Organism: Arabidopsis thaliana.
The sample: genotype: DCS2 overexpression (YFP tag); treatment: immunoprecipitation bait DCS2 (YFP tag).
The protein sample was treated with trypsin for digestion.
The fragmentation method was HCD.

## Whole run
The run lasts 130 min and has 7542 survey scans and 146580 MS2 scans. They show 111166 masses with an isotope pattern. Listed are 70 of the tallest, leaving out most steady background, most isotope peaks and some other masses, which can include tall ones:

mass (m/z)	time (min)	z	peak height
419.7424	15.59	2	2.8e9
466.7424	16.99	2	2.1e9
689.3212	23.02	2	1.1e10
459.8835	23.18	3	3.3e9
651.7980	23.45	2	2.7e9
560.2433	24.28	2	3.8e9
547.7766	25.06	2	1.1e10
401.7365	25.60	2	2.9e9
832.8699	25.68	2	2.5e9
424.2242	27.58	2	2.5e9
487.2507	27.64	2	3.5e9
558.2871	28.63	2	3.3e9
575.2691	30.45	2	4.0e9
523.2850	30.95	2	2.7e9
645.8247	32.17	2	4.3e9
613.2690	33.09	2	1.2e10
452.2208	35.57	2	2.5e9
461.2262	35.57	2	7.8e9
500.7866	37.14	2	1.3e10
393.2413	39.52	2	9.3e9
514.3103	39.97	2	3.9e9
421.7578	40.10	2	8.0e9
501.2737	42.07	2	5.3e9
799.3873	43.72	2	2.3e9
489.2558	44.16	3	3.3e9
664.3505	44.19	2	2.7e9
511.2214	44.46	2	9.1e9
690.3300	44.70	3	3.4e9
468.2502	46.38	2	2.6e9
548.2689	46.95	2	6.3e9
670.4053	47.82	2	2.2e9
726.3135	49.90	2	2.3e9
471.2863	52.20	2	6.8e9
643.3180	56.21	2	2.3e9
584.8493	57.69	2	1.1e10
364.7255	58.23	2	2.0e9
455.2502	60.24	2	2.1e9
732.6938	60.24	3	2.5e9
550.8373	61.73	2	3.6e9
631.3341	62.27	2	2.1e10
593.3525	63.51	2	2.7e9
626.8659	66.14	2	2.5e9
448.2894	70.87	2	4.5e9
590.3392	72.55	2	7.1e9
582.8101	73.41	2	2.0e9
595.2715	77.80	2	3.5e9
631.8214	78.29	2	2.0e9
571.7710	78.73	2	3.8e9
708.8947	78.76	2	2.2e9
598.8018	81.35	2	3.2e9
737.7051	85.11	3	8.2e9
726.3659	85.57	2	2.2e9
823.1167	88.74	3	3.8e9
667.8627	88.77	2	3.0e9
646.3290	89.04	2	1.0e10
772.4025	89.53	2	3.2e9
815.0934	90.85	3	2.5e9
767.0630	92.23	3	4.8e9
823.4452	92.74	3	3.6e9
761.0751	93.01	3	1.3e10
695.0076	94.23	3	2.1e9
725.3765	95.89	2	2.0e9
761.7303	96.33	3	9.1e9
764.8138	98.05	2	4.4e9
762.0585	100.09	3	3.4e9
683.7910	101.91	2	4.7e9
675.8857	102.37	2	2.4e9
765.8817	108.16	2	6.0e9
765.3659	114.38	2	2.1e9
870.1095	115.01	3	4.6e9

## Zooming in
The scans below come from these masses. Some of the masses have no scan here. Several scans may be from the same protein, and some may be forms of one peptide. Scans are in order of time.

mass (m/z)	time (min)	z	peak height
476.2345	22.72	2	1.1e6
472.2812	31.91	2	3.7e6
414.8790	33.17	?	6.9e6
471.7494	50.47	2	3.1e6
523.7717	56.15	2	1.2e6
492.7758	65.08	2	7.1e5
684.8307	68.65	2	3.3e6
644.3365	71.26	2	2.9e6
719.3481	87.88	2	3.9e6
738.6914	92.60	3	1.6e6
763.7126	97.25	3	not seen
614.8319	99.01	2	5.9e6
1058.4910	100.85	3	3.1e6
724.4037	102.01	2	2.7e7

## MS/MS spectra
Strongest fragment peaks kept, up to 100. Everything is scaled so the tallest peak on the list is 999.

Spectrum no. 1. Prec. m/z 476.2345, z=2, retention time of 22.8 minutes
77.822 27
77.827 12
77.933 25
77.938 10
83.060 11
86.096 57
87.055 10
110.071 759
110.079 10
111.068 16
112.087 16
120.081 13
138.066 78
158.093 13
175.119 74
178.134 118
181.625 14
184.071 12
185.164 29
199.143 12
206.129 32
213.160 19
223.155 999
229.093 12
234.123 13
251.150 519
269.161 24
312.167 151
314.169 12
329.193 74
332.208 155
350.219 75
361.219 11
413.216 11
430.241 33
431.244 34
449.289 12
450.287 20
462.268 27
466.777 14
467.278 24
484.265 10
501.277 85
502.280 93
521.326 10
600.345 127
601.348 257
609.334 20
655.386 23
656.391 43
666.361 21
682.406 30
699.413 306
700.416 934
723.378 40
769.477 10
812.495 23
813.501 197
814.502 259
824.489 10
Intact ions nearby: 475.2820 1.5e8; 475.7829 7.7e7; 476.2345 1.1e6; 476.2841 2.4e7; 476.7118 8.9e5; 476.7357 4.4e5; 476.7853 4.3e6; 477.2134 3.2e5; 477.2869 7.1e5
Assignment: NNGGFTSVR
Estimated probability: 0.85
Runners-up: something unlisted - 0.15
Source protein: NAD(P)-binding Rossmann-fold superfamily protein (At4g18810, F4JRN8)
Peaks accounted for:
175.12	y1 +R
361.22	y3 +SV
462.27	y4 +T
609.33	y5 +F
666.36	y6 +G
723.38	y7 +G
229.09	b2 +NN
158.09	y1-NH3
87.06	a1
112.09	R-NH3 immonium
120.08	F immonium

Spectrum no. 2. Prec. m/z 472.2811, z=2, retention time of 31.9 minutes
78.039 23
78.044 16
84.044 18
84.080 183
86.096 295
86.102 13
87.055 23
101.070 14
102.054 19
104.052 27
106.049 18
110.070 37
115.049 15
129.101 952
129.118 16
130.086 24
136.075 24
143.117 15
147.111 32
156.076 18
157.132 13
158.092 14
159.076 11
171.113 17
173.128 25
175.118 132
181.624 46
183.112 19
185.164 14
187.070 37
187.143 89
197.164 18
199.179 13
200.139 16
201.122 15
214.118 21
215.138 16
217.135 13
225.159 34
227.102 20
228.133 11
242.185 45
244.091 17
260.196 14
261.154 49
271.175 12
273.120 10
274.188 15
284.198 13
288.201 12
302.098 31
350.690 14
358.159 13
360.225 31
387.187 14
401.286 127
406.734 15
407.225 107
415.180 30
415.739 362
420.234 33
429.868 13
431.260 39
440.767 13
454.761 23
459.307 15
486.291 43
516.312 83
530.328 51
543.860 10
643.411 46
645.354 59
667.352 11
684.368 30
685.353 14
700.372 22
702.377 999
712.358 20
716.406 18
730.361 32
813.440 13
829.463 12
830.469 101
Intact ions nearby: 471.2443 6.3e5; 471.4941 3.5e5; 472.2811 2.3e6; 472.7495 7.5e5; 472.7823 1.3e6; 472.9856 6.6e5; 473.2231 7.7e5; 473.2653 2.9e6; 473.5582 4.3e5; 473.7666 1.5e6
Assignment: LKGEDLIR
Estimated probability: 0.99
Source protein: NAD(P)-binding Rossmann-fold superfamily protein (At4g18810, F4JRN8)
Peaks accounted for:
175.12	y1 +R
288.20	y2 +I
401.29	y3 +L
516.31	y4 +D
645.35	y5 +E
702.38	y6 +G
830.47	y7 +K
415.74	y7++
242.19	b2 +LK
158.09	y1-NH3
271.18	y2-NH3
684.37	y6-H2O
685.35	y6-NH3
813.44	y7-NH3
406.73	y7-H2O++
407.23	y7-NH3++
225.16	b2-NH3
159.08	int(GE-CO)
187.07	int(GE)
302.10	int(GED)
358.16	int(EDL)
415.18	int(GEDL)
84.04	E-H2O immonium
84.08	K-NH3 immonium
86.10	L/I immonium
102.05	E immonium

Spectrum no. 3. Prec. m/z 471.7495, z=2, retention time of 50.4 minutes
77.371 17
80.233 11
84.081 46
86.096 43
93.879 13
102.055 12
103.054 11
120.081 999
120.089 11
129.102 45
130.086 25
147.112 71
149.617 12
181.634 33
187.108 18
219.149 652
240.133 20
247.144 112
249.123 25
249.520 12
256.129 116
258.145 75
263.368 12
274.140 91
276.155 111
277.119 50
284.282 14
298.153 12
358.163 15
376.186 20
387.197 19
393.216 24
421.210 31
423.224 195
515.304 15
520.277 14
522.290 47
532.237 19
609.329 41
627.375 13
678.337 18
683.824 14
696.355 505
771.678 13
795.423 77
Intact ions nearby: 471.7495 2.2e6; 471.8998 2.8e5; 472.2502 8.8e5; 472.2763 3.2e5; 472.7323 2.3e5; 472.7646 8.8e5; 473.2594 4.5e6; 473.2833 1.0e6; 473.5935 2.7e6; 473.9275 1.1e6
Assignment: FVSSVFEK
Estimated probability: 0.99
Source protein: NAD(P)-binding Rossmann-fold superfamily protein (At4g18810, F4JRN8)
Peaks accounted for:
147.11	y1 +K
276.16	y2 +E
423.22	y3 +F
522.29	y4 +V
609.33	y5 +S
696.36	y6 +S
795.42	y7 +V
247.14	b2 +FV
421.21	b4 +SS
520.28	b5 +V
129.10	y1-H2O
130.09	y1-NH3
258.15	y2-H2O
219.15	a2
393.22	a4
187.11	int(VS)
249.12	int(FE-CO)
256.13	int(VSS-H2O)
274.14	int(VSS)
277.12	int(FE)
376.19	int(VFE)
84.08	K-NH3 immonium
102.06	E immonium
120.08	F immonium

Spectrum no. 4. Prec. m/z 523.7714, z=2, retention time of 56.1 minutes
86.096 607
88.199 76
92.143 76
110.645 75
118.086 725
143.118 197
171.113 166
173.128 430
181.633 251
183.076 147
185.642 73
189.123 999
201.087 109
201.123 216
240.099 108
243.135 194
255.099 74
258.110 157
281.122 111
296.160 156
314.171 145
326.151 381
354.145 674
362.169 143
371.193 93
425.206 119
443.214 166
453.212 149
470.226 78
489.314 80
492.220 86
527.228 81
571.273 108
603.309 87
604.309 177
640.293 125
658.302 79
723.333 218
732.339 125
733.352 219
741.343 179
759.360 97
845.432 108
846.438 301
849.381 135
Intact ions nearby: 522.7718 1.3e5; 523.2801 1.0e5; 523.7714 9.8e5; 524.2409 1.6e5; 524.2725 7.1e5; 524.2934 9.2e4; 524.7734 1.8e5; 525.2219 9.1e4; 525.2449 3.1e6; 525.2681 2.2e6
Assignment: EALEQSTVAV
Estimated probability: 0.99
Source protein: a variant or close relative of NAD(P)-binding Rossmann-fold superfamily protein (At4g18810, F4JRN8)
Peaks accounted for:
118.09	y1 +V
189.12	y2 +A
201.09	b2 +EA
314.17	b3 +L
443.21	b4 +E
571.27	b5 +Q
658.30	b6 +S
759.36	b7 +T
171.11	y2-H2O
183.08	b2-H2O
296.16	b3-H2O
425.21	b4-H2O
640.29	b6-H2O
741.34	b7-H2O
173.13	int(TV-CO)
201.12	int(TV)
240.10	int(EQ-H2O)
243.14	int(LE)
258.11	int(EQ)
371.19	int(LEQ)
86.10	L/I immonium

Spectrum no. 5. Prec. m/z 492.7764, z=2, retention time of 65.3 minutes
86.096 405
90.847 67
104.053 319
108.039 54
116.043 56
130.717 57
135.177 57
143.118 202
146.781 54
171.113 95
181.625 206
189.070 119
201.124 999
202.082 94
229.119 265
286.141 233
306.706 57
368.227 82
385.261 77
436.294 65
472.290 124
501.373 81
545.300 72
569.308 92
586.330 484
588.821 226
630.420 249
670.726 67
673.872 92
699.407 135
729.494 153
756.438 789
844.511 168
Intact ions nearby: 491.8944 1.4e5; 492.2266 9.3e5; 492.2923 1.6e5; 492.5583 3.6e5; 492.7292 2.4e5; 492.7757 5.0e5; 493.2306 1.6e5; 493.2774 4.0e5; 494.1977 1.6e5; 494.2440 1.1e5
Assignment: DLGLNSPLR
Estimated probability: 0.99
Source protein: Receptor-like protein kinase HSL1 (HSL1, Q9SGP2)
Peaks accounted for:
385.26	y3 +PLR
472.29	y4 +S
586.33	y5 +N
699.41	y6 +L
756.44	y7 +G
229.12	b2 +DL
286.14	b3 +G
368.23	y3-NH3
569.31	y5-NH3
201.12	a2
143.12	int(LG-CO)
171.11	int(LG)
202.08	int(NS)
86.10	L/I immonium

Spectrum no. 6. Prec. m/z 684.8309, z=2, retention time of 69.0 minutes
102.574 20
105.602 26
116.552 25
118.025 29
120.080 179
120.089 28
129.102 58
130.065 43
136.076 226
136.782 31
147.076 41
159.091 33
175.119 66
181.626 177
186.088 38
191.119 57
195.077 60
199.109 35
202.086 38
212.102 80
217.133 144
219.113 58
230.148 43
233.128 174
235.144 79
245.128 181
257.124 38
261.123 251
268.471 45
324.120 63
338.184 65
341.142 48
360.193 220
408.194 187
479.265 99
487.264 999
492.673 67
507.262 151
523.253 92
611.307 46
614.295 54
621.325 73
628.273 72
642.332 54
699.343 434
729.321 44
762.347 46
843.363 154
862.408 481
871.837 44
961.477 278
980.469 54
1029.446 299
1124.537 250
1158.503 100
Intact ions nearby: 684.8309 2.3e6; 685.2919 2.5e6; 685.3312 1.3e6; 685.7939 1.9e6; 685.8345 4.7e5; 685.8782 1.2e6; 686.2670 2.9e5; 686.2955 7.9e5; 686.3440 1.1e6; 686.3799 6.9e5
Assignment: FPYVYPDPQSR
Estimated probability: 0.99
Source protein: Histidinol-phosphate aminotransferase 1, chloroplastic (HISN6A, B9DHD3)
Peaks accounted for:
175.12	y1 +R
487.26	y4 +PQS
699.34	y6 +PD
862.41	y7 +Y
961.48	y8 +V
1124.54	y9 +Y
611.31	y10++ +P
245.13	b2 +FP
408.19	b3 +Y
507.26	b4 +V
217.13	a2
479.27	a4
233.13	int(PY-CO)
261.12	int(PY)
360.19	int(PYV)
523.25	int(PYVY)
120.08	F immonium
136.08	Y immonium
Probable second peptide in the scan: NPEWNDFEYR, 2+, precursor 685.29. Ions: b2 212.10, y2 338.18, y4 614.30, y5 729.32, y6 843.36, y7 1029.45

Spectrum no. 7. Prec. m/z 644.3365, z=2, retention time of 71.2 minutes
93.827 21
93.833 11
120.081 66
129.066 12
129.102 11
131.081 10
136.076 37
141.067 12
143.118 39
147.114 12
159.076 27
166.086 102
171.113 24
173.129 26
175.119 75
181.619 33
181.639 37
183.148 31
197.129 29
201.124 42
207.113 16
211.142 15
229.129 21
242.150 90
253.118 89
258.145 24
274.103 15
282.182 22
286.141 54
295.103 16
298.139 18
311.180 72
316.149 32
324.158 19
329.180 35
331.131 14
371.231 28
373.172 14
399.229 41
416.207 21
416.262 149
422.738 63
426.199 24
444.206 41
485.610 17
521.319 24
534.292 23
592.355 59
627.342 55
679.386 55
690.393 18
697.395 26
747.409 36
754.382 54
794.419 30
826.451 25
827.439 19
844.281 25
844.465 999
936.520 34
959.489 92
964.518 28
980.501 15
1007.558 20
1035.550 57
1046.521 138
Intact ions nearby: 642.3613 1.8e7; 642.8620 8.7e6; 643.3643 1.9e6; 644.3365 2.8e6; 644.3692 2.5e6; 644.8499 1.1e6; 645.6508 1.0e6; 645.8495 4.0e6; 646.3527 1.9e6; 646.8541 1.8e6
Assignment: AGLSDPGRPIASF
Estimated probability: 0.99
Source protein: Chaperone protein ClpB3, chloroplastic (CLPB3, Q9LF37)
Peaks accounted for:
166.09	y1 +F
253.12	y2 +S
324.16	y3 +A
534.29	y5 +PI
690.39	y6 +R
747.41	y7 +G
844.47	y8 +P
422.74	y8++
959.49	y9 +D
1046.52	y10 +S
129.07	b2 +AG
242.15	b3 +L
329.18	b4 +S
444.21	b5 +D
754.38	b8 +PGR
964.52	b10 +PI
1035.55	b11 +A
826.45	y8-H2O
827.44	y8-NH3
426.20	b5-H2O
936.52	a10
1007.56	a11
131.08	int(AS-CO)
141.07	int(AS-H2O)
143.12	int(GL-CO)
159.08	int(AS)
171.11	int(GL)
173.13	int(LS-CO)
183.15	int(PI-CO)
201.12	int(LS)
211.14	int(PI)
258.15	int(GLS)
282.18	int(PIA)
298.14	int(LSD-H2O)
311.18	int(PGR)
316.15	int(LSD)
373.17	int(GLSD)
521.32	int(PGRPI)
592.36	int(PGRPIA)
120.08	F immonium

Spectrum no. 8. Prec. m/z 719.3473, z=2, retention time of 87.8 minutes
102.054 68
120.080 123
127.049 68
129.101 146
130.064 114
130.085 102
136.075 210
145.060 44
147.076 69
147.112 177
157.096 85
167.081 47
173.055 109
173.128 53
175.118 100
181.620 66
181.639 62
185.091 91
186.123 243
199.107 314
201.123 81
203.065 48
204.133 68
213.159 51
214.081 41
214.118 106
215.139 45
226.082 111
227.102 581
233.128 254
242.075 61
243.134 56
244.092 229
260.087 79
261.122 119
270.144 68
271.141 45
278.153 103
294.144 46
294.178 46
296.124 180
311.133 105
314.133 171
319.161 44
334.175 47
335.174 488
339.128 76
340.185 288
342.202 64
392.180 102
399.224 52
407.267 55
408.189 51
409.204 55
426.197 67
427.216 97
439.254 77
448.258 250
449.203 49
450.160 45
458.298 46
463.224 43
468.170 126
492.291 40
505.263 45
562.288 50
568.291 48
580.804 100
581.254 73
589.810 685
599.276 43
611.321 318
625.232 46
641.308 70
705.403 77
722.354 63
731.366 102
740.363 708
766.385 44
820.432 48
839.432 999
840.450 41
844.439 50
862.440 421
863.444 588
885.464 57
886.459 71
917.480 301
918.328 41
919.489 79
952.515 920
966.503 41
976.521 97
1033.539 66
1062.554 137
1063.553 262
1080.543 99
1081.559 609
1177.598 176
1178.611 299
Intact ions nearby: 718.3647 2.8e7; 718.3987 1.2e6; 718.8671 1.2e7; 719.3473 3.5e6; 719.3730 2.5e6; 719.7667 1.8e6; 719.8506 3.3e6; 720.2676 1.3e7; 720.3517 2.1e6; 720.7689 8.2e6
Assignment: GDSPELVEYIGMK
Estimated probability: 0.99
Source protein: NAD(P)-binding Rossmann-fold superfamily protein (At4g18810, F4JRN8)
Peaks accounted for:
147.11	y1 +K
278.15	y2 +M
335.17	y3 +G
448.26	y4 +I
611.32	y5 +Y
740.36	y6 +E
839.43	y7 +V
952.52	y8 +L
1081.56	y9 +E
1178.61	y10 +P
589.81	y10++
173.06	b2 +GD
260.09	b3 +S
129.10	y1-H2O
130.09	y1-NH3
722.35	y6-H2O
1063.55	y9-H2O
580.80	y10-H2O++
242.08	b3-H2O
339.13	b4-H2O
468.17	b5-H2O
581.25	b6-H2O
145.06	a2
157.10	int(SP-CO)
167.08	int(SP-H2O)
185.09	int(SP)
199.11	int(PE-CO)
203.07	int(DS)
213.16	int(LV)
215.14	int(EL-CO)
227.10	int(PE)
243.13	int(EL)
296.12	int(SPE-H2O)
314.13	int(SPE)
334.18	int(YIG)
340.19	int(PEL)
342.20	int(ELV)
392.18	int(VEY)
427.22	int(SPEL)
439.25	int(PELV)
505.26	int(LVEY)
102.05	E immonium
136.08	Y immonium

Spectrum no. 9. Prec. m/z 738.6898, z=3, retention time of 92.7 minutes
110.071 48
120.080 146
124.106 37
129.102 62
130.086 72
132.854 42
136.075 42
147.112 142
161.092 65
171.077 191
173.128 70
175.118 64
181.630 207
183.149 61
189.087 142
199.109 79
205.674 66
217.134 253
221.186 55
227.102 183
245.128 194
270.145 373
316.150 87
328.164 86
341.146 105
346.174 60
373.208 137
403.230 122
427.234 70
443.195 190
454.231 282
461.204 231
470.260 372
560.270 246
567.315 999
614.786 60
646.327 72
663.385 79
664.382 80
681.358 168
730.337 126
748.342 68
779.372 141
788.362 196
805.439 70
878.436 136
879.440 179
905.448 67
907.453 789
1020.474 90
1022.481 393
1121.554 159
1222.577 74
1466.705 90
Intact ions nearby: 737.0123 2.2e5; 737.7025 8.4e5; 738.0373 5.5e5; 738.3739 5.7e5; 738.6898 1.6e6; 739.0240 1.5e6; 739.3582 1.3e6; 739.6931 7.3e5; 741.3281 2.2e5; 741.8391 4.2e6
Assignment: STVPFSEPFTVDPENPPPEK
Estimated probability: 0.99
Source protein: NAD(P)-binding Rossmann-fold superfamily protein (At4g18810, F4JRN8)
Peaks accounted for:
147.11	y1 +K
373.21	y3 +PE
470.26	y4 +P
567.32	y5 +P
681.36	y6 +N
907.45	y8 +PE
454.23	y8++
1022.48	y9 +D
1121.55	y10 +V
1222.58	y11 +T
1466.71	y13 +PF
189.09	b2 +ST
748.34	b7
129.10	y1-H2O
130.09	y1-NH3
171.08	b2-H2O
270.15	b3-H2O
730.34	b7-H2O
161.09	a2
199.11	int(EP-CO)
217.13	int(PF-CO)
227.10	int(EP)
245.13	int(PF)
316.15	int(TVD)
328.16	int(PFT-H2O)
341.15	int(PEN)
346.17	int(PFT)
461.20	int(PFSE)
560.27	int(PFTVD)
120.08	F immonium

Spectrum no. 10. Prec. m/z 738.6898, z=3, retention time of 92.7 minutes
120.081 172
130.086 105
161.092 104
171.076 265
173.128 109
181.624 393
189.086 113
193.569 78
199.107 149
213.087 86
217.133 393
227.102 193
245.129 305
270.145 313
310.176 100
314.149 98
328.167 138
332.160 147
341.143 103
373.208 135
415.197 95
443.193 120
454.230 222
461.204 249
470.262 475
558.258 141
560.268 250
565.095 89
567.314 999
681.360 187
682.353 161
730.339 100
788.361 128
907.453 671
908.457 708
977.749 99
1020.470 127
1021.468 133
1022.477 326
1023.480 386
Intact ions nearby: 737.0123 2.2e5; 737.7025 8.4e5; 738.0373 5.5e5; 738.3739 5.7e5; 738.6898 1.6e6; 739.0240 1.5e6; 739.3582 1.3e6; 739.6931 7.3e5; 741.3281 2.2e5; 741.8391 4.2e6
The same precursor as scan 9 and at about the same time. Shared peaks include scan 9's b2, y3, y4, y5, y6, y8, y8++ and y9.
Assignment: STVPFSEPFTVDPENPPPEK
Estimated probability: 0.90
Source protein: NAD(P)-binding Rossmann-fold superfamily protein (At4g18810, F4JRN8)
Peaks accounted for:
373.21	y3 +PEK
470.26	y4 +P
567.31	y5 +P
681.36	y6 +N
907.45	y8 +PE
454.23	y8++
1022.48	y9 +D
189.09	b2 +ST
130.09	y1-NH3
171.08	b2-H2O
270.15	b3-H2O
730.34	b7-H2O
161.09	a2
199.11	int(EP-CO)
213.09	int(DP)
217.13	int(PF-CO)
227.10	int(EP)
245.13	int(PF)
314.15	int(PFS-H2O)
332.16	int(PFS)
341.14	int(PEN)
461.20	int(PFSE)
558.26	int(PFSEP)
560.27	int(PFTVD)
120.08	F immonium
908.46	y8 isotope
1023.48	y9 isotope

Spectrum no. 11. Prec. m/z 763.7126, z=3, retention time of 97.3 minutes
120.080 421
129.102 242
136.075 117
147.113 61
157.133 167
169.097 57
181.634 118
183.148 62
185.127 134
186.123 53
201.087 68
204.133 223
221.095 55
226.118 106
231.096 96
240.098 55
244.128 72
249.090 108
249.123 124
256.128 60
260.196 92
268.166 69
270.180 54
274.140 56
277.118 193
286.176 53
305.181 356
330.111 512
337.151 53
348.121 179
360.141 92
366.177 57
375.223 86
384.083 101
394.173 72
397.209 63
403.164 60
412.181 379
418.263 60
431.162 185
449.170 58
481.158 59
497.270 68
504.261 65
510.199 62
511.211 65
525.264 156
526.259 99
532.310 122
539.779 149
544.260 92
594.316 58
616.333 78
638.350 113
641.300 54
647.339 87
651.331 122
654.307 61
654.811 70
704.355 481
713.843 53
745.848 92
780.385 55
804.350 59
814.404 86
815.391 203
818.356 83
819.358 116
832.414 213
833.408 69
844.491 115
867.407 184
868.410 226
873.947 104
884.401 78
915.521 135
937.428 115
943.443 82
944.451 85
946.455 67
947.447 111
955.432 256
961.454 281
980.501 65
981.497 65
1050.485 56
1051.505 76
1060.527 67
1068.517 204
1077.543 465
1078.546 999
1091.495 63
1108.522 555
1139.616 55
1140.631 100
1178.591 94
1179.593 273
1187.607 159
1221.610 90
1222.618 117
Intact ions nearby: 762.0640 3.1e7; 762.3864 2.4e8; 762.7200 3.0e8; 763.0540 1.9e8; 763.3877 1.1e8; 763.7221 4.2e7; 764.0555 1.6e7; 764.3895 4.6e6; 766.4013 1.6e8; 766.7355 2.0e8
Assignment: ALTEEPAGADLIFEQGDNITGK
Estimated probability: 0.99
Source protein: NAD(P)-binding Rossmann-fold superfamily protein (At4g18810, F4JRN8)
Peaks accounted for:
147.11	y1 +K
204.13	y2 +G
305.18	y3 +T
418.26	y4 +I
532.31	y5 +N
647.34	y6 +D
704.36	y7 +G
832.41	y8 +Q
961.45	y9 +E
1108.52	y10 +F
1221.61	y11 +I
185.13	b2 +AL
286.18	b3 +T
544.26	b5 +EE
955.43	b10
1068.52	b11 +L
129.10	y1-H2O
186.12	y2-H2O
814.40	y8-H2O
815.39	y8-NH3
943.44	y9-H2O
1091.50	y10-NH3
780.39	y15-H2O++
268.17	b3-H2O
397.21	b4-H2O
937.43	b10-H2O
157.13	a2
226.12	int(PAG)
360.14	int(TEE)
412.18	int(PAGAD)
525.26	int(PAGADL)
120.08	F immonium
944.45	y9-H2O isotope
1222.62	y11 isotope

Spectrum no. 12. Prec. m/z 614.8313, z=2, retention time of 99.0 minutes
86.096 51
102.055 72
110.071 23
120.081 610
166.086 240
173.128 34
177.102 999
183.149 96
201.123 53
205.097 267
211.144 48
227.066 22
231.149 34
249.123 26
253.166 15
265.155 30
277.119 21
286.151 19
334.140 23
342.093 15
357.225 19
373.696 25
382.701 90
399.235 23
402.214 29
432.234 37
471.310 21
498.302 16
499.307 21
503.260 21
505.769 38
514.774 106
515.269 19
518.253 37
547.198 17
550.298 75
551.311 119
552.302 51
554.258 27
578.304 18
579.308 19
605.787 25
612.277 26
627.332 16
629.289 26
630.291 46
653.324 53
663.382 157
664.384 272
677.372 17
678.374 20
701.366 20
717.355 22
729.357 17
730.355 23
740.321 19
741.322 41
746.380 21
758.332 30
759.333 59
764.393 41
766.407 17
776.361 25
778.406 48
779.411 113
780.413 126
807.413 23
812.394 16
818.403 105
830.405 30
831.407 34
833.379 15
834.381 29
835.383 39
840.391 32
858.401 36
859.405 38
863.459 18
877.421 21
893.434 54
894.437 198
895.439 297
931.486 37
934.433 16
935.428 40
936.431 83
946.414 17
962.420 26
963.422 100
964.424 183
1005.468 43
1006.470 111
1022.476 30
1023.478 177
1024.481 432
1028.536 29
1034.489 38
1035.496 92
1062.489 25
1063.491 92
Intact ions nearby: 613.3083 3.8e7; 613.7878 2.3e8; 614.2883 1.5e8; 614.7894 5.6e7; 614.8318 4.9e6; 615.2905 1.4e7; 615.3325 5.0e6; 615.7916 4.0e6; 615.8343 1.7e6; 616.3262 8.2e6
Assignment: LSPLTDVTHVF
Estimated probability: 0.98
Source protein: 3-oxo-Delta(4,5)-steroid 5-beta-reductase (VEP1, Q9STX2)
Peaks accounted for:
166.09	y1 +F
265.16	y2 +V
402.21	y3 +H
503.26	y4 +T
717.36	y6 +DV
818.40	y7 +T
931.49	y8 +L
1028.54	y9 +P
514.77	y9++
201.12	b2 +LS
627.33	b6
505.77	y9-H2O++
173.13	a2
86.10	L/I immonium
110.07	H immonium
120.08	F immonium

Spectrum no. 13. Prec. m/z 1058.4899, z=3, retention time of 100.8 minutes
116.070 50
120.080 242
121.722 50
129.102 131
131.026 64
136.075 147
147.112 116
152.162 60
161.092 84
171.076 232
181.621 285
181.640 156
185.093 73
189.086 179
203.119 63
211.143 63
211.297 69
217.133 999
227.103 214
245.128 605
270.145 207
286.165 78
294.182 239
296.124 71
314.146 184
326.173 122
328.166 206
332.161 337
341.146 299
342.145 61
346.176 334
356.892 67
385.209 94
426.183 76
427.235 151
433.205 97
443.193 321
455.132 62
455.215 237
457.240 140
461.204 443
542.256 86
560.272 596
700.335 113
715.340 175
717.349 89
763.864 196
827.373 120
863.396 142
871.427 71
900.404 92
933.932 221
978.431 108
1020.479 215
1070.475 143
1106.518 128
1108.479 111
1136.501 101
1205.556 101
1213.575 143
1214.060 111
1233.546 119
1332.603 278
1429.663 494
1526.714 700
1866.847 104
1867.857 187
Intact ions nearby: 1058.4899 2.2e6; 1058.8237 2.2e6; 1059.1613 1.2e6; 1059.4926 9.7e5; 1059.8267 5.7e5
Compared with scan 9, the neutral mass is about 959.40 Da heavier. Recurring here: scan 9's b2 and y1. Shifted by that mass, divided by the ion's charge: scan 9's y3 to 1332.60 (y10 here), y4 to 1429.66 (y11 here), y5 to 1526.71 (y12 here), y8 to 1866.85 (y15 here), y8++ to 933.93 (y15++ here).
Assignment: STVPFSEPFTVDPENPPPEKDYNEYFK
Estimated probability: 0.99
Source protein: NAD(P)-binding Rossmann-fold superfamily protein (At4g18810, F4JRN8)
Peaks accounted for:
147.11	y1 +K
294.18	y2 +F
457.24	y3 +Y
700.34	y5 +NE
863.40	y6 +Y
978.43	y7 +D
1106.52	y8 +K
1332.60	y10 +PE
1429.66	y11 +P
715.34	y11++
1526.71	y12 +P
763.86	y12++
1866.85	y15 +PEN
933.93	y15++
1213.58	y20++
189.09	b2 +ST
385.21	b4 +VP
129.10	y1-H2O
171.08	b2-H2O
270.15	b3-H2O
161.09	a2
328.17	int(PFT-H2O)
332.16	int(PFS)
341.15	int(PEN)
346.18	int(PFT)
461.20	int(PFSE)
560.27	int(PFTVD)
120.08	F immonium
136.08	Y immonium
1867.86	y15 isotope

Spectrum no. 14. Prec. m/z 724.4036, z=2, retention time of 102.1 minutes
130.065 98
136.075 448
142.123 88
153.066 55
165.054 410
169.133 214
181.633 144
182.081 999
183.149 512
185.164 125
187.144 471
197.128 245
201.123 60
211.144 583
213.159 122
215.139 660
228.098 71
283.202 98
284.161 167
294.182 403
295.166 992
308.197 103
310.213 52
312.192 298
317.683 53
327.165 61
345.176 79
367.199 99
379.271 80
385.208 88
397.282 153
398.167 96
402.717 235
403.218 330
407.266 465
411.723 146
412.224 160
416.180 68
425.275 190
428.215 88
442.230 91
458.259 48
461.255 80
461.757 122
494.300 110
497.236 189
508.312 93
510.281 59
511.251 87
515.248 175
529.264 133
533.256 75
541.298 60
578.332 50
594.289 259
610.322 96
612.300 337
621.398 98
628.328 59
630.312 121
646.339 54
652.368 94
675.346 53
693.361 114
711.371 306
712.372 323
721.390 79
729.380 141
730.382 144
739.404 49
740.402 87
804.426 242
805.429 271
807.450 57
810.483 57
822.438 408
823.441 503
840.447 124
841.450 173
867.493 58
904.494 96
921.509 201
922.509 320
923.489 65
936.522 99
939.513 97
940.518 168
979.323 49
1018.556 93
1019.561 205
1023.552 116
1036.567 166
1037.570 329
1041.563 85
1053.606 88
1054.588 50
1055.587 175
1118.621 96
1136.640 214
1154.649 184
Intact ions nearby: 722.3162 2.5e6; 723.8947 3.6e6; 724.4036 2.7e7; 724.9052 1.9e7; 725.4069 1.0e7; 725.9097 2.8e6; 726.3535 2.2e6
Assignment: not identified

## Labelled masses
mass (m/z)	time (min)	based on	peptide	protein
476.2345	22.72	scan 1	NNGGFTSVR	NAD(P)-binding Rossmann-fold superfamily protein (F4JRN8)
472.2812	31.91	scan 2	LKGEDLIR	NAD(P)-binding Rossmann-fold superfamily protein (F4JRN8)
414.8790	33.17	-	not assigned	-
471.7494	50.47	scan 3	FVSSVFEK	NAD(P)-binding Rossmann-fold superfamily protein (F4JRN8)
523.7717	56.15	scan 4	EALEQSTVAV	a variant or close relative of NAD(P)-binding Rossmann-fold superfamily protein (F4JRN8)
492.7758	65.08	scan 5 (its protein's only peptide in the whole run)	DLGLNSPLR	HSL1 (rests on one peptide)
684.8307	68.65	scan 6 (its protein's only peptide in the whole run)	FPYVYPDPQSR	HISN6A (rests on one peptide)
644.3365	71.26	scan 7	AGLSDPGRPIASF	CLPB3
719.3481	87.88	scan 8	GDSPELVEYIGMK	NAD(P)-binding Rossmann-fold superfamily protein (F4JRN8)
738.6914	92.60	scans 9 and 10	STVPFSEPFTVDPENPPPEK	NAD(P)-binding Rossmann-fold superfamily protein (F4JRN8)
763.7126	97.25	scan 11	ALTEEPAGADLIFEQGDNITGK	NAD(P)-binding Rossmann-fold superfamily protein (F4JRN8)
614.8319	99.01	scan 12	LSPLTDVTHVF	VEP1
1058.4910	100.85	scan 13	STVPFSEPFTVDPENPPPEKDYNEYFK	NAD(P)-binding Rossmann-fold superfamily protein (F4JRN8)
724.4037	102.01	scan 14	not assigned	-

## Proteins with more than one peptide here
- Scans 1, 2, 3, 4, 8, 9, 10, 11 and 13: 8 peptides of NAD(P)-binding Rossmann-fold superfamily protein (At4g18810, F4JRN8) or of its close relatives.